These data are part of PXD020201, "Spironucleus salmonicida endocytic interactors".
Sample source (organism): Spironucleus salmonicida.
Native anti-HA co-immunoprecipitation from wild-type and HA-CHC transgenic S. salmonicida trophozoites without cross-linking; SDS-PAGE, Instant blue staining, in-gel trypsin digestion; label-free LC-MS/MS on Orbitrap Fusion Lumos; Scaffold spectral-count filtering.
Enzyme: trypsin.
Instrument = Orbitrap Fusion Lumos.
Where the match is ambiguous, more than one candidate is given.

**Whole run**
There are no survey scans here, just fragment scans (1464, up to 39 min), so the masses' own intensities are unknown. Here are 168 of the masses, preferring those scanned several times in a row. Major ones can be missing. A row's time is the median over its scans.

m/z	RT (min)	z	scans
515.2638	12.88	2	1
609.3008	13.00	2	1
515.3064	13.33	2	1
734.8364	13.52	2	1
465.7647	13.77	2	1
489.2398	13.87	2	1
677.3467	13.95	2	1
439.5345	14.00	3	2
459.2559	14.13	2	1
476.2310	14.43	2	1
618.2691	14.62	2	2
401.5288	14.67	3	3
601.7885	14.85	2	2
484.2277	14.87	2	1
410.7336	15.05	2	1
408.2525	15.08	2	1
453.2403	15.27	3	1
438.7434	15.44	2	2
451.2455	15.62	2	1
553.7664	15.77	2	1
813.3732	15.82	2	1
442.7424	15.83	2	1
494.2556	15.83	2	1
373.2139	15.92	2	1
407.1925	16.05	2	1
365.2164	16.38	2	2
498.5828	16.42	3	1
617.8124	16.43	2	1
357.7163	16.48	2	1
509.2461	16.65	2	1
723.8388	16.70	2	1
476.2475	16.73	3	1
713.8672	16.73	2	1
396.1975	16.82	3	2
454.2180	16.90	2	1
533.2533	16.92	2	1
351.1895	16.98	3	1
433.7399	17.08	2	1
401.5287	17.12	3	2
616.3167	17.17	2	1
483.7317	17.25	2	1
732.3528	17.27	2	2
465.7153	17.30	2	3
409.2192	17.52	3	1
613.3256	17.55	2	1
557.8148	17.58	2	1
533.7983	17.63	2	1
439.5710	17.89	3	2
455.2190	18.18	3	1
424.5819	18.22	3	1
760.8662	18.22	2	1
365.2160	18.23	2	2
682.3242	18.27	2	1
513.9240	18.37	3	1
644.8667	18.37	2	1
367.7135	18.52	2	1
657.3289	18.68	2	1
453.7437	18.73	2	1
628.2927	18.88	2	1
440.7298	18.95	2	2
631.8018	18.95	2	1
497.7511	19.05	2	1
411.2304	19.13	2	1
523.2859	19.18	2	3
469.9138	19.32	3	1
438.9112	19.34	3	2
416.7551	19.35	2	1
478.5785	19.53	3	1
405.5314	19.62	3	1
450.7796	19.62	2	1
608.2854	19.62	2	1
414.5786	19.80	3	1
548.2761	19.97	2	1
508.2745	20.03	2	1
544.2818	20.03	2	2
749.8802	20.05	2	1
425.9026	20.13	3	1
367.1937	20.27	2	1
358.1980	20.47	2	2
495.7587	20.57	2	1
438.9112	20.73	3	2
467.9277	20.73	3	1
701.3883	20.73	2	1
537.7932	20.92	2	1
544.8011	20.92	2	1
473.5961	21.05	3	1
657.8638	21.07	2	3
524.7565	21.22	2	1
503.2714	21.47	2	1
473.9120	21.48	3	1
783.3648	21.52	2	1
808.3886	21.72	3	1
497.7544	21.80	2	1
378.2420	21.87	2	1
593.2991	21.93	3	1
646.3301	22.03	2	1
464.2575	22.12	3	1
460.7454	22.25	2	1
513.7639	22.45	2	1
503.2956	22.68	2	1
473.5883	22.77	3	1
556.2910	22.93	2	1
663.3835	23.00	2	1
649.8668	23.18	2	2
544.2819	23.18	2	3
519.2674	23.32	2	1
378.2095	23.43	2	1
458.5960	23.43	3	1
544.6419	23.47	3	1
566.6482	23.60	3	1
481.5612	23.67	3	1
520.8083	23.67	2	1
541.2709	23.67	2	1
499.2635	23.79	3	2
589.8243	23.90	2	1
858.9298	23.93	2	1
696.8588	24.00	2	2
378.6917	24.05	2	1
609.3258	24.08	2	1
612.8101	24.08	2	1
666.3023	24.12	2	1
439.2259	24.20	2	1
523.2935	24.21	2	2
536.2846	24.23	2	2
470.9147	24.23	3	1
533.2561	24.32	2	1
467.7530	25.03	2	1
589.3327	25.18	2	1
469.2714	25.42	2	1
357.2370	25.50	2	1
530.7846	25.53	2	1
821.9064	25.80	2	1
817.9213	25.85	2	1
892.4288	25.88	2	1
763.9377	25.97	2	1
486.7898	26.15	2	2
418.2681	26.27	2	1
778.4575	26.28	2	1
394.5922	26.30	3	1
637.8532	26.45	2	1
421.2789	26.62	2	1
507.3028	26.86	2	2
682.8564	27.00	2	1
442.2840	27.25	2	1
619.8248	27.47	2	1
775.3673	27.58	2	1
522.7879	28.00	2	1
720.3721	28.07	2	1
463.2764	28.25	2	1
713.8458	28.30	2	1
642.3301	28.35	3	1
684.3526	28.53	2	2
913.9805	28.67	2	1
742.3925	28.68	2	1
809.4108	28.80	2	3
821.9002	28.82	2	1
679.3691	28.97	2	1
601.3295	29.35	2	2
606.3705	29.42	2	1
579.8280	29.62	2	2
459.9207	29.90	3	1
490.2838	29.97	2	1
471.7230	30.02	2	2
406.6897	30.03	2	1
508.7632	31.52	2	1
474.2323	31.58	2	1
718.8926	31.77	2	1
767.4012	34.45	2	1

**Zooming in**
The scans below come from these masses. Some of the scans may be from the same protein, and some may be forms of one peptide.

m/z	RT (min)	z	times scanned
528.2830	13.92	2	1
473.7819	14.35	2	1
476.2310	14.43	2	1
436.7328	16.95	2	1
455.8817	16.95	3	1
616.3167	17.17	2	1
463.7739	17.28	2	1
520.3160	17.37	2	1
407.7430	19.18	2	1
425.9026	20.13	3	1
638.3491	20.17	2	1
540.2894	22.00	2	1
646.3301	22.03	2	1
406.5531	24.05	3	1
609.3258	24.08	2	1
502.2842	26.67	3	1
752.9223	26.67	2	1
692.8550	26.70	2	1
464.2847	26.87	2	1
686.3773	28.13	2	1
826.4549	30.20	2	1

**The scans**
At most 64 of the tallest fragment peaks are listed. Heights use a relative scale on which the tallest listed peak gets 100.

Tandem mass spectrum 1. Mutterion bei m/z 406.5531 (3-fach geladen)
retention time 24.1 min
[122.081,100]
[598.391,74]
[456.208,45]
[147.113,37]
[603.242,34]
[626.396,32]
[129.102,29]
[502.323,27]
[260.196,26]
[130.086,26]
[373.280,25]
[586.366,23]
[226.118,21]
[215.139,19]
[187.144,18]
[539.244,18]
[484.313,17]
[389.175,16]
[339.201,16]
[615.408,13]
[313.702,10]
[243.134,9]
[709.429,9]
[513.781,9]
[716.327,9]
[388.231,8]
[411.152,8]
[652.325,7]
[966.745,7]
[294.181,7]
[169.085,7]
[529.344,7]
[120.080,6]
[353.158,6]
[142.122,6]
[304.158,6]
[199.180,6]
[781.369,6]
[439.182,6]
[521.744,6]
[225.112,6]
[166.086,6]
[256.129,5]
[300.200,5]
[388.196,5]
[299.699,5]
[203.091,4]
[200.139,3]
Fragment annotation: [(456.21, "b4"), (147.11, "y1"), (603.24, "b5"), (129.10, "y1-H2O"), (502.32, "y4"), (260.20, "y2"), (130.09, "y1-NH3"), (373.28, "y3"), (215.14, "int(LE-CO)"), (187.14, "y3++"), (539.24, "b5-CH4SO"), (484.31, "y4-H2O"), (615.41, "y5"), (243.13, "int(LE)"), (716.33, "b6"), (652.33, "b6-CH4SO"), (781.37, "b7-CH4SO"), (439.18, "b4-NH3")]
Call: KPDDM(ox)LELIK
Chance of being right: 99%

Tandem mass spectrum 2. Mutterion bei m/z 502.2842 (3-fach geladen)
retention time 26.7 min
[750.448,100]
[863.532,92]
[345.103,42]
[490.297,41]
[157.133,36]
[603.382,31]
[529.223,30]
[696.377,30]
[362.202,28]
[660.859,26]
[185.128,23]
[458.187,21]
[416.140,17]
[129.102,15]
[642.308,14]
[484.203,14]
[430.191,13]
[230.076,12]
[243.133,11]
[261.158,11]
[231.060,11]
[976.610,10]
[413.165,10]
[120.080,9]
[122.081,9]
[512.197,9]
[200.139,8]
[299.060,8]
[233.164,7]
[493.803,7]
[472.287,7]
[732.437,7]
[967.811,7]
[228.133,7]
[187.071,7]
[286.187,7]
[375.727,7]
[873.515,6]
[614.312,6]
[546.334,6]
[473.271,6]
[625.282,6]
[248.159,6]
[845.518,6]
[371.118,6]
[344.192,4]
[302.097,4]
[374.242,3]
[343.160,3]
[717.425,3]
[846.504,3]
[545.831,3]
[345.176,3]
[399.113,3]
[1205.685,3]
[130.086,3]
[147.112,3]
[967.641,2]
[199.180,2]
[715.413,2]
Fragment annotation: [(750.45, "y6"), (863.53, "y7"), (345.10, "int(DDN)"), (490.30, "y4"), (157.13, "a2"), (603.38, "y5"), (529.22, "b5"), (696.38, "y12++"), (362.20, "y3"), (660.86, "y11++"), (185.13, "b2"), (458.19, "int(DDNI)"), (416.14, "int(ADDN)"), (129.10, "y1-H2O"), (642.31, "b6"), (230.08, "int(DN)"), (261.16, "int(IF)"), (231.06, "int(DD)"), (976.61, "y8"), (120.08, "F immonium"), (512.20, "b5-NH3"), (200.14, "int(NI-CO)"), (233.16, "int(IF-CO)"), (472.29, "y4-H2O"), (732.44, "y6-H2O"), (228.13, "int(NI)"), (187.07, "int(AD)"), (375.73, "y6++"), (614.31, "a6"), (473.27, "y4-NH3"), (625.28, "b6-NH3"), (248.16, "y2"), (845.52, "y7-H2O"), (344.19, "y3-H2O"), (302.10, "int(ADD)"), (374.24, "int(IIF)"), (343.16, "int(DNI)"), (846.50, "y7-NH3"), (545.83, "y9++"), (345.18, "y3-NH3"), (1205.69, "y10"), (130.09, "y1-NH3"), (147.11, "y1")]
Call: LADDNIIFIKNTK
Chance of being right: 99%

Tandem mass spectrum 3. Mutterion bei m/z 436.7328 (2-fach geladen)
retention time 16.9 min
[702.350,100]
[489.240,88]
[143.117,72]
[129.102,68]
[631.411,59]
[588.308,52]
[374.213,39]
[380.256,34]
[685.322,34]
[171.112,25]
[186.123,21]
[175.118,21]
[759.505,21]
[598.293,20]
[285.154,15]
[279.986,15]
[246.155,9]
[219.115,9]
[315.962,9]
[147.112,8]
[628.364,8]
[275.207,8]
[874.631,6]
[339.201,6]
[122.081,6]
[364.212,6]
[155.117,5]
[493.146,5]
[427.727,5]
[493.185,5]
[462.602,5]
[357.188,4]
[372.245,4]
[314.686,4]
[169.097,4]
Fragment annotation: [(702.35, "y6"), (489.24, "y4"), (143.12, "a2"), (588.31, "y5"), (374.21, "y3"), (685.32, "y6-NH3"), (171.11, "b2"), (175.12, "y1"), (285.15, "b3"), (246.16, "y2"), (427.73, "precursor-H2O++"), (357.19, "y3-NH3")]
Call: GLNVDQAR
Chance of being right: 98%

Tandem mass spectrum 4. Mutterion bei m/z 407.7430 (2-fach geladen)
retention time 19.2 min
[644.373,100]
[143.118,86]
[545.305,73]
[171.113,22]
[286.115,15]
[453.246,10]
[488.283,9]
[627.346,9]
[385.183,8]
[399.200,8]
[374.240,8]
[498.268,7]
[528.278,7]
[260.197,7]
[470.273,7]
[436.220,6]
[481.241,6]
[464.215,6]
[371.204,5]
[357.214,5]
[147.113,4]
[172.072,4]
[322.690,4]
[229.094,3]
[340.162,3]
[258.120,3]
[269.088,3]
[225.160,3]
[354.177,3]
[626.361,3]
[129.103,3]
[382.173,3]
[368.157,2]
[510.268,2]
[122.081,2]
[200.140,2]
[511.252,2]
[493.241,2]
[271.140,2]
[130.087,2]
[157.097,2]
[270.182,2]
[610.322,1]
Fragment annotation: [(644.37, "y6"), (143.12, "a2"), (545.31, "y5"), (171.11, "b2"), (286.12, "int(GNN)"), (488.28, "y4"), (627.35, "y6-NH3"), (385.18, "int(VGNN)"), (399.20, "int(GNNL)"), (374.24, "y3"), (528.28, "y5-NH3"), (260.20, "y2"), (470.27, "y4-H2O"), (357.21, "y3-NH3"), (147.11, "y1"), (172.07, "int(GN)"), (322.69, "y6++"), (229.09, "int(NN)"), (129.10, "y1-H2O"), (271.14, "int(VGN)"), (130.09, "y1-NH3"), (157.10, "int(VG)"), (270.18, "b3")]
Call: GIVGNNLK
Chance of being right: 98%

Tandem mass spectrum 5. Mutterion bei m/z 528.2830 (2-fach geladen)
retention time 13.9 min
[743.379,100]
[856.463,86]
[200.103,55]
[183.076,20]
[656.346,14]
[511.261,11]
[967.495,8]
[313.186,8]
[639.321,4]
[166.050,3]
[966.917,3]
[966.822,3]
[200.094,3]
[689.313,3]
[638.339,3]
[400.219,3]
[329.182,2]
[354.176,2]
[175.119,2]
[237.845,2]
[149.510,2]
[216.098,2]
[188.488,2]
Fragment annotation: [(743.38, "y6"), (856.46, "y7"), (200.10, "b2"), (183.08, "b2-NH3"), (656.35, "y5"), (511.26, "y4-NH3"), (967.50, "y8-NH3"), (313.19, "b3"), (639.32, "y5-NH3"), (400.22, "b4"), (329.18, "int(QIS)"), (354.18, "int(QPQ)"), (175.12, "y1"), (216.10, "int(SQ)")]
Call: AQISQPQQR
Chance of being right: 99%

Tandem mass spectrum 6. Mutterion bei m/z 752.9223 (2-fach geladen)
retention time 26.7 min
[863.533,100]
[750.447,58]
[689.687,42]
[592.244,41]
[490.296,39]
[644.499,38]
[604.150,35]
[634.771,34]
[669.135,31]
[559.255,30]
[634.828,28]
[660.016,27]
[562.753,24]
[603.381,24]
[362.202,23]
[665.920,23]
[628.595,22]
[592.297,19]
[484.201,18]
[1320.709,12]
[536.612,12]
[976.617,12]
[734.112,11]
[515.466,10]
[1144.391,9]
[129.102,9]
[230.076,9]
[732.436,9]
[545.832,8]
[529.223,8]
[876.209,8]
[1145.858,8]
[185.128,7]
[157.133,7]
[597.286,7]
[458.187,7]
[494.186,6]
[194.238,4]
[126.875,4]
The same neutral mass as scan 2, at another charge and at about the same time. The peaks in common include that scan's b5, y3, y4, y5, y6, y7, y8 and y9++.
Fragment annotation: [(863.53, "y7"), (750.45, "y6"), (490.30, "y4"), (603.38, "y5"), (362.20, "y3"), (1320.71, "y11"), (976.62, "y8"), (129.10, "y1-H2O"), (732.44, "y6-H2O"), (545.83, "y9++"), (529.22, "b5"), (185.13, "b2"), (157.13, "a2"), (458.19, "int(DDNI)")]
Call: LADDNIIFIKNTK
Chance of being right: 99%

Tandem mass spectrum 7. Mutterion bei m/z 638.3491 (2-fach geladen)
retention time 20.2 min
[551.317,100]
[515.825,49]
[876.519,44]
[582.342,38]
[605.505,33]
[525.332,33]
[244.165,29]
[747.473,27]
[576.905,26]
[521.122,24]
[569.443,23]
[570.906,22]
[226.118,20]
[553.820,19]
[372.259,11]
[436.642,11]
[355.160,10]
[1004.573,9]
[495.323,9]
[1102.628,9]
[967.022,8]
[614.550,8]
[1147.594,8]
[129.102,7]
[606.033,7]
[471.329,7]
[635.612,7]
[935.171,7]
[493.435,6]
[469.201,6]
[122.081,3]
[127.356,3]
Fragment annotation: [(551.32, "y9++"), (876.52, "y7"), (244.17, "y2"), (747.47, "y6"), (372.26, "y3"), (355.16, "int(PQE)"), (1004.57, "y8"), (129.10, "y1-H2O"), (471.33, "y4")]
Call: SSPQEYLVKPK
Chance of being right: 99%

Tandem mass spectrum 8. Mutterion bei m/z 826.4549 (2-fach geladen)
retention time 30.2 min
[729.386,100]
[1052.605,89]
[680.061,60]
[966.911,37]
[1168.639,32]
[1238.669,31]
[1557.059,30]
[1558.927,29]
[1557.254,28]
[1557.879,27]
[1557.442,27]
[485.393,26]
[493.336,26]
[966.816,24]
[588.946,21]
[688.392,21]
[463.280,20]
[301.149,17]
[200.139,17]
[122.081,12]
Fragment annotation: [(729.39, "y7"), (1052.61, "y10"), (1238.67, "y12"), (301.15, "b3")]
Call: SVNIADPLLPSNNIGK
Chance of being right: 90%

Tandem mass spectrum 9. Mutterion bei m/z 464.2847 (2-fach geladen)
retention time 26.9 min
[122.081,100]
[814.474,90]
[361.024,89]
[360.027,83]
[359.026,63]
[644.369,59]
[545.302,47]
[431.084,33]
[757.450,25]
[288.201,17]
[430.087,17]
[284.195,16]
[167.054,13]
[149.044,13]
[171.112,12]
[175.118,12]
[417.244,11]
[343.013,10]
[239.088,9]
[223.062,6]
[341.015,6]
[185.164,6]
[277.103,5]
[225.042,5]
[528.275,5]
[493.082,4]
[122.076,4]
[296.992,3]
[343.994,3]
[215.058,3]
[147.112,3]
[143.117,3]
Fragment annotation: [(814.47, "y7"), (644.37, "y5"), (545.30, "y4"), (757.45, "y6"), (288.20, "y2"), (284.20, "b3"), (171.11, "b2"), (175.12, "y1"), (417.24, "y3"), (528.28, "y4-NH3"), (143.12, "a2")]
Call: IGLVQELR
Chance of being right: 99%

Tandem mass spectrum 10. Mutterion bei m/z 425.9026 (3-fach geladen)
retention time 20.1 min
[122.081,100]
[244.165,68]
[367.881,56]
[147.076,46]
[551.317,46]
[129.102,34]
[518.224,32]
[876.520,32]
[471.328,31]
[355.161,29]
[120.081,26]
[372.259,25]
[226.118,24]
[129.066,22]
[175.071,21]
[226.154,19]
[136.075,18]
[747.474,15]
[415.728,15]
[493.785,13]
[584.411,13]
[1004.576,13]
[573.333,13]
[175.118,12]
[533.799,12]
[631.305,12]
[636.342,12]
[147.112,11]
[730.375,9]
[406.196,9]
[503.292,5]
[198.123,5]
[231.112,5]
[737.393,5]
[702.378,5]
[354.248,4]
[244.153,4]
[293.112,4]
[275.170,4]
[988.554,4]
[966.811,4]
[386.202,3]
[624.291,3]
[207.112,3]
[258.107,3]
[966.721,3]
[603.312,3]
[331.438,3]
The same neutral mass as scan 7, in a different charge state and at about the same time. Recurring here: that scan's y2, y3, y4, y6, y7, y8 and y9++.
Fragment annotation: [(244.17, "y2"), (367.88, "y9+++"), (147.08, "a2"), (551.32, "y9++"), (129.10, "y1-H2O"), (518.22, "int(PQEY)"), (876.52, "y7"), (471.33, "y4"), (355.16, "int(PQE)"), (372.26, "y3"), (226.12, "int(PQ)"), (175.07, "b2"), (226.15, "y2-H2O"), (136.08, "Y immonium"), (747.47, "y6"), (493.79, "y8-H2O++"), (584.41, "y5"), (1004.58, "y8"), (631.31, "int(PQEYL)"), (147.11, "y1"), (730.38, "int(PQEYLV)"), (406.20, "int(EYL)"), (198.12, "int(PQ-CO)"), (354.25, "y3-H2O"), (293.11, "int(EY)"), (258.11, "int(QE)")]
Call: SSPQEYLVKPK
Chance of being right: 99%

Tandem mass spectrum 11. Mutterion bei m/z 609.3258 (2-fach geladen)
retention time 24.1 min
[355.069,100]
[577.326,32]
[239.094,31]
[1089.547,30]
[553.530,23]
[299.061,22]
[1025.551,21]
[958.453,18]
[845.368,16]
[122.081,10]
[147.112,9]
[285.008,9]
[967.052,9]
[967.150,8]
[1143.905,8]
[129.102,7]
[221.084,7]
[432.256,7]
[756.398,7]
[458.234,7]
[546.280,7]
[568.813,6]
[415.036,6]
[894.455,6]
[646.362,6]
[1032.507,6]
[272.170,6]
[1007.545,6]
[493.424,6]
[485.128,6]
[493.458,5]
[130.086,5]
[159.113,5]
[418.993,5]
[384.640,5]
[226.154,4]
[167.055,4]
Fragment annotation: [(577.33, "precursor-CH4SO++"), (1089.55, "y9"), (1025.55, "y9-CH4SO"), (958.45, "b8"), (845.37, "b7"), (147.11, "y1"), (129.10, "y1-H2O"), (894.46, "b8-CH4SO"), (130.09, "y1-NH3"), (226.15, "b2")]
Call: KPDDM(ox)LELIK
Chance of being right: 99%

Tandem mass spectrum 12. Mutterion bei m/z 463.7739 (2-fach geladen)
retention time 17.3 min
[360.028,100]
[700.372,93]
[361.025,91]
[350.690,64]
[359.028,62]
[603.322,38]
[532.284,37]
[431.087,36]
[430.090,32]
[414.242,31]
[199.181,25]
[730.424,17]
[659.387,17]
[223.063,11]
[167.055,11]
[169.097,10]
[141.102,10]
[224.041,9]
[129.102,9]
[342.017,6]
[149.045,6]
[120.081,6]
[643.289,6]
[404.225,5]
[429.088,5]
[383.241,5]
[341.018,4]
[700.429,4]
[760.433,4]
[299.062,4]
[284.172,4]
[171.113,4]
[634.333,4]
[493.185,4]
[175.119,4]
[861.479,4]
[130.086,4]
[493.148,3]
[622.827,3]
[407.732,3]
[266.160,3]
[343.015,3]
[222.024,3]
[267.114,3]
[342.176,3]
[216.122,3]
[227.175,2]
Fragment annotation: [(700.37, "y6"), (350.69, "y6++"), (603.32, "y5"), (532.28, "y4"), (199.18, "a2"), (404.23, "y3"), (175.12, "y1"), (342.18, "y6-NH3++"), (227.18, "b2")]
Call: LLPAQQTR
Chance of being right: 85%
Other contenders: none of these, 15%

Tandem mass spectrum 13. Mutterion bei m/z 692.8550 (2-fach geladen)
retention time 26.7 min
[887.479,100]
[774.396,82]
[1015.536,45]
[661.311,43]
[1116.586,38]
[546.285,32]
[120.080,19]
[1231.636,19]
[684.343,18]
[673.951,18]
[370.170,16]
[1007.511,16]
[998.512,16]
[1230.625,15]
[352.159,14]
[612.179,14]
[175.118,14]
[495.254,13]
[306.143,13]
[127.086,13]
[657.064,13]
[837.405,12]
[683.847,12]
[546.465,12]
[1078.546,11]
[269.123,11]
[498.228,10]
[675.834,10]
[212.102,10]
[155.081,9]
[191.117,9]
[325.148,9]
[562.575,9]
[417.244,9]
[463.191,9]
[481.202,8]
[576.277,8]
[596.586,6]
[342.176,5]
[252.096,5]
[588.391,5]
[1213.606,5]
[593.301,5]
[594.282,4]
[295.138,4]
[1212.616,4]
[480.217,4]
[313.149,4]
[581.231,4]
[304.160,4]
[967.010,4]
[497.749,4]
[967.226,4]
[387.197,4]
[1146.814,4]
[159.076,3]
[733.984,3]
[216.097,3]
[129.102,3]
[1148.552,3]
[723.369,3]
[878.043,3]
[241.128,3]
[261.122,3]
Fragment annotation: [(887.48, "y7"), (774.40, "y6"), (1015.54, "y8"), (661.31, "y5"), (1116.59, "y9"), (546.29, "y4"), (1231.64, "y10 isotope"), (684.34, "precursor-NH3++"), (370.17, "b4"), (998.51, "y8-NH3"), (1230.63, "y10"), (352.16, "b4-H2O"), (175.12, "y1"), (127.09, "a2"), (683.85, "precursor-H2O++"), (269.12, "b3"), (498.23, "b5"), (212.10, "int(PN)"), (155.08, "b2"), (417.24, "y3"), (481.20, "b5-NH3"), (342.18, "a4"), (252.10, "b3-NH3"), (1213.61, "y10-NH3"), (593.30, "b6-H2O"), (594.28, "b6-NH3"), (295.14, "int(PNT-H2O)"), (1212.62, "y10-H2O"), (480.22, "b5-H2O"), (313.15, "int(PNT)"), (304.16, "y2"), (216.10, "int(NT)"), (241.13, "a3")]
Call: GPNTQIIDEIER
Chance of being right: 99%

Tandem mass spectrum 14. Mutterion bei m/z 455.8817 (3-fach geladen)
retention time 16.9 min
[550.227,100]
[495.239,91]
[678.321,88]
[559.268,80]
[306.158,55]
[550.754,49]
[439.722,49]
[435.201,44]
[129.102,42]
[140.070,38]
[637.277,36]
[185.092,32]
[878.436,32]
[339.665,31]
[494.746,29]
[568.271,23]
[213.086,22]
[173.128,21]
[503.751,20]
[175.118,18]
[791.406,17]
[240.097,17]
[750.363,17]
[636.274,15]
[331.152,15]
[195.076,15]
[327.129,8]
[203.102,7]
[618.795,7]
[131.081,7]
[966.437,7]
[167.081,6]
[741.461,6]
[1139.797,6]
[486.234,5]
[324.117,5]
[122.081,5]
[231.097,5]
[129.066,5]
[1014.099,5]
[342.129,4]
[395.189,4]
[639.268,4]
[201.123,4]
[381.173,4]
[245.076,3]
Fragment annotation: [(550.23, "y4"), (495.24, "y8-NH3++"), (678.32, "y5"), (559.27, "y9-H2O++"), (306.16, "y2"), (439.72, "y7++"), (435.20, "y3"), (878.44, "y7"), (339.67, "y5++"), (494.75, "y8-H2O++"), (568.27, "y9++"), (213.09, "b2-H2O"), (173.13, "int(SI-CO)"), (503.75, "y8++"), (175.12, "y1"), (791.41, "y6"), (331.15, "y5-NH3++"), (203.10, "a2"), (618.80, "y10++"), (231.10, "b2"), (342.13, "b3-H2O"), (201.12, "int(SI)"), (245.08, "int(DE)")]
Call: ETEQSIKDEMR
Chance of being right: 99%

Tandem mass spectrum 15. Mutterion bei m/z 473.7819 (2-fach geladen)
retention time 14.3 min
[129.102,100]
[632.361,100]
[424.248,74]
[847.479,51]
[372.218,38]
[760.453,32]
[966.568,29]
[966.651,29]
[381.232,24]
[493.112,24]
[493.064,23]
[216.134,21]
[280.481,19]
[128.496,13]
Fragment annotation: [(129.10, "y1-H2O"), (632.36, "y6"), (424.25, "y8++"), (847.48, "y8"), (372.22, "y7-NH3++"), (760.45, "y7"), (216.13, "int(SK)")]
Call: VSKAELTAK
Chance of being right: 90%

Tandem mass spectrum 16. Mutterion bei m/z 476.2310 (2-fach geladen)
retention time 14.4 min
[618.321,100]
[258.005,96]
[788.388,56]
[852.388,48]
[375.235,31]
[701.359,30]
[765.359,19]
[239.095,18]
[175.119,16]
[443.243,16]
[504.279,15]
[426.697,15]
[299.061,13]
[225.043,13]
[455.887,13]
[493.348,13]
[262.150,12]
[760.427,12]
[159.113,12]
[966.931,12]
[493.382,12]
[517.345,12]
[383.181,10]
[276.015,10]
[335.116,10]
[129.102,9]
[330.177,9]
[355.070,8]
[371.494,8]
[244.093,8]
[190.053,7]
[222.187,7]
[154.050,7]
Fragment annotation: [(618.32, "y5"), (788.39, "y7-CH4SO"), (852.39, "y7"), (375.24, "y3"), (701.36, "y6-CH4SO"), (765.36, "y6"), (175.12, "y1"), (504.28, "y4"), (426.70, "y7++"), (262.15, "y2"), (159.11, "a2"), (383.18, "y6++"), (244.09, "int(NE)")]
Call: VSM(ox)NEISR
Chance of being right: 99%

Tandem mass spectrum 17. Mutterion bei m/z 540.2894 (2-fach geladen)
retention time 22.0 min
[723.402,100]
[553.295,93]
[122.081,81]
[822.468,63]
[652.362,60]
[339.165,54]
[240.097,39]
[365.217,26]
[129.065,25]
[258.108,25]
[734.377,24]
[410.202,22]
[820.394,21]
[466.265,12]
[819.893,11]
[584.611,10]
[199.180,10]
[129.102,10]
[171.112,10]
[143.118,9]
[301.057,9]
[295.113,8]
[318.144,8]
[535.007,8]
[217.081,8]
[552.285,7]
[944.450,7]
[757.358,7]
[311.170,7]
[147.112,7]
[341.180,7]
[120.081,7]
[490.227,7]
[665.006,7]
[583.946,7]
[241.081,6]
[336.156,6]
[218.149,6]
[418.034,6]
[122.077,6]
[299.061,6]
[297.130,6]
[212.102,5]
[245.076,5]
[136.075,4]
Fragment annotation: [(723.40, "y7"), (553.30, "y5"), (822.47, "y8"), (652.36, "y6"), (339.17, "b3-H2O"), (240.10, "b2-H2O"), (365.22, "y3"), (258.11, "b2"), (410.20, "b4-H2O"), (466.27, "y4"), (129.10, "y1-H2O"), (171.11, "int(VA)"), (143.12, "int(VA-CO)"), (318.14, "int(STF-H2O)"), (147.11, "y1"), (120.08, "F immonium"), (241.08, "b2-NH3"), (336.16, "int(STF)"), (218.15, "y2")]
Call: EQVAVSTFAK
Chance of being right: 99%

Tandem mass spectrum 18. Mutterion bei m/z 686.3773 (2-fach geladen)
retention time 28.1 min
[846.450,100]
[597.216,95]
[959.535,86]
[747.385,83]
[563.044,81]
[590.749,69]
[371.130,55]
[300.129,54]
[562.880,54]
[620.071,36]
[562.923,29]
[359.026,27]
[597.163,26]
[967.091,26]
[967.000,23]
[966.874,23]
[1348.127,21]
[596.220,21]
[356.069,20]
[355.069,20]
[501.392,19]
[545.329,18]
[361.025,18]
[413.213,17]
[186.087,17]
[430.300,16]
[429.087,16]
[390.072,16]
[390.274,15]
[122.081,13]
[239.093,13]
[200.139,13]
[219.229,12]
Fragment annotation: [(846.45, "y8"), (959.54, "y9"), (747.39, "y7"), (300.13, "b3"), (545.33, "y5"), (413.21, "b4"), (186.09, "b2"), (430.30, "y4")]
Call: ANNLLVSDDGIIK
Chance of being right: 99%

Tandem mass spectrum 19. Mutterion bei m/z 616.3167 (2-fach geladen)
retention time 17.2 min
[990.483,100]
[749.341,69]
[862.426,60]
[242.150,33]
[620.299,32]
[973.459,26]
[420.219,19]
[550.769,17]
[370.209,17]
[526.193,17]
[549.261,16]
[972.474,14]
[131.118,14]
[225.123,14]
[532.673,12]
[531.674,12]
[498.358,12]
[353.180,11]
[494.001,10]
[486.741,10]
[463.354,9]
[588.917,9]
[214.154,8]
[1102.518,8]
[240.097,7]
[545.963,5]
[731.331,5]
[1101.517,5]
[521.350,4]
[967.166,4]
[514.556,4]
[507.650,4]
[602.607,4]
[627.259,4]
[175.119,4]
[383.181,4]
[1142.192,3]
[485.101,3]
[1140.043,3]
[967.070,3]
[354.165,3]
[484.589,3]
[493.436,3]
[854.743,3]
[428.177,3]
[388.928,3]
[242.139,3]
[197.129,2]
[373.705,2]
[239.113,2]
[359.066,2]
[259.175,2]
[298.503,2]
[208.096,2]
Fragment annotation: [(990.48, "y9"), (749.34, "y7"), (862.43, "y8"), (242.15, "b2"), (620.30, "y6"), (973.46, "y9-NH3"), (420.22, "y4"), (550.77, "y10-H2O++"), (370.21, "b3"), (549.26, "y5"), (972.47, "y9-H2O"), (225.12, "b2-NH3"), (353.18, "b3-NH3"), (486.74, "y9-H2O++"), (214.15, "a2"), (731.33, "y7-H2O"), (1101.52, "y10-NH3"), (175.12, "y1")]
Call: LQQIEAESGTR
Chance of being right: 99%

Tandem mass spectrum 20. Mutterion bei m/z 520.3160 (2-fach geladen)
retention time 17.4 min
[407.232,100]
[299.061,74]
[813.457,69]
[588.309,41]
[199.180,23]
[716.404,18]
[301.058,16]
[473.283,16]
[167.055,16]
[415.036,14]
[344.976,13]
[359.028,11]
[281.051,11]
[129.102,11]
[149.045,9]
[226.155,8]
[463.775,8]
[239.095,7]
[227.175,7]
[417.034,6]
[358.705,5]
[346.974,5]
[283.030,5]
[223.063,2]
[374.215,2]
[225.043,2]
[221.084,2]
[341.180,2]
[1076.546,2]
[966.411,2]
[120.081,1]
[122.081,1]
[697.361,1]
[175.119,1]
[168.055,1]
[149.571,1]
Fragment annotation: [(407.23, "y7++"), (813.46, "y7"), (588.31, "y5"), (199.18, "a2"), (716.40, "y6"), (473.28, "y4"), (226.16, "int(PK)"), (463.78, "y8++"), (227.18, "b2"), (358.71, "y6++"), (374.22, "y3"), (341.18, "int(PKD)"), (175.12, "y1")]
Call: ILPKDVQAR
Chance of being right: 99%

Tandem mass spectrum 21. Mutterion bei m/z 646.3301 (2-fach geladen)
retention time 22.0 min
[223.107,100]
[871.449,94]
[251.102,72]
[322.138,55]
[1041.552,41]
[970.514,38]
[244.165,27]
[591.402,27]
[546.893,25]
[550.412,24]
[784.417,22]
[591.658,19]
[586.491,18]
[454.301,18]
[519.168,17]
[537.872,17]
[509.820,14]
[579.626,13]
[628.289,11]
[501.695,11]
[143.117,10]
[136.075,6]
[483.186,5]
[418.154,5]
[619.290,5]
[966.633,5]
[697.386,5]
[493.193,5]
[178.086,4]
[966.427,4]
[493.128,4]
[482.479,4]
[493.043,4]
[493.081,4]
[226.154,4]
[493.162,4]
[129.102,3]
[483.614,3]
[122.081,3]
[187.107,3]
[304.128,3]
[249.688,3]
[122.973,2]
Fragment annotation: [(223.11, "a2"), (871.45, "y8"), (251.10, "b2"), (322.14, "b3"), (1041.55, "y10"), (970.51, "y9"), (244.17, "y2"), (784.42, "y7"), (454.30, "y4"), (136.08, "Y immonium"), (418.15, "int(SSEN)"), (697.39, "y6"), (226.15, "y2-H2O"), (129.10, "y1-H2O"), (187.11, "int(VS)"), (304.13, "b3-H2O")]
Call: SYAVSSENPLPK
Chance of being right: 99%

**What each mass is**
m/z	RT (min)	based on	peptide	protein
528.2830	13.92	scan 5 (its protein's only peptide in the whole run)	AQISQPQQR	Uncharacterized protein (V6LMA8) (rests on one peptide)
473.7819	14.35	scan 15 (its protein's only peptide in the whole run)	VSKAELTAK	ATP-dependent RNA helicase (V6LRG6) (rests on one peptide)
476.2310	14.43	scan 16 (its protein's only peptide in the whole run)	VSM(ox)NEISR	Uncharacterized protein (V6LN54) (rests on one peptide)
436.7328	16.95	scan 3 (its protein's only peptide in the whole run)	GLNVDQAR	non-specific serine/threonine protein kinase (V6LIC0) (rests on one peptide)
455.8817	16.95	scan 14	ETEQSIKDEMR	TCP-1 chaperonin subunit alpha (V6M1G6)
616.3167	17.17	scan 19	LQQIEAESGTR	Axoneme central apparatus protein (V6M803)
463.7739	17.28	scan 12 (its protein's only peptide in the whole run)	LLPAQQTR	ATP-dependent RNA helicase (V6LBR0) (rests on one peptide)
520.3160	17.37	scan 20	ILPKDVQAR	Axoneme central apparatus protein (V6M803)
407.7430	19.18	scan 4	GIVGNNLK	TCP-1 chaperonin subunit alpha (V6M1G6)
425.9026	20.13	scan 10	SSPQEYLVKPK	5' nucleotidase family protein (V6LFT1)
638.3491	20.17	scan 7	SSPQEYLVKPK	5' nucleotidase family protein (V6LFT1)
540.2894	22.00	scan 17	EQVAVSTFAK	TCP-1 chaperonin subunit alpha (V6M1G6)
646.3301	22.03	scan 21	SYAVSSENPLPK	Cilia- and flagella-associated protein 91 (V6LPY8)
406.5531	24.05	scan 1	KPDDM(ox)LELIK	Axoneme central apparatus protein (V6M803)
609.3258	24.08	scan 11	KPDDM(ox)LELIK	Axoneme central apparatus protein (V6M803)
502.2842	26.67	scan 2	LADDNIIFIKNTK	TCP-1 chaperonin subunit alpha (V6M1G6)
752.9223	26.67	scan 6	LADDNIIFIKNTK	TCP-1 chaperonin subunit alpha (V6M1G6)
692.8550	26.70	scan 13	GPNTQIIDEIER	TCP-1 chaperonin subunit alpha (V6M1G6)
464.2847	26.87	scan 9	IGLVQELR	Cilia- and flagella-associated protein 91 (V6LPY8)
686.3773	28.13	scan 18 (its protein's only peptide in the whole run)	ANNLLVSDDGIIK	non-specific serine/threonine protein kinase (V6LUI5) (rests on one peptide)
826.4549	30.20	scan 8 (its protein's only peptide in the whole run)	SVNIADPLLPSNNIGK	NT_PAP_TUTase domain-containing protein (V6LDQ3) (rests on one peptide)

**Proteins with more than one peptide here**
- Scans 1, 11, 19 and 20: 3 peptides of Axoneme central apparatus protein (SS50377_10027, V6M803). These scans cover residues 440-448, 460-470 and 493-502 of its 502 residues.
- Scans 2, 4, 6, 13, 14 and 17: 5 peptides of TCP-1 chaperonin subunit alpha (SS50377_12985, V6M1G6). These scans cover residues 358-370, 381-392, 436-445, 480-490 and 499-506 of its 546 residues.
- Scans 9 and 21: 2 peptides of Cilia- and flagella-associated protein 91 (SS50377_13247, V6LPY8). These scans cover residues 310-321 and 409-416 of its 699 residues.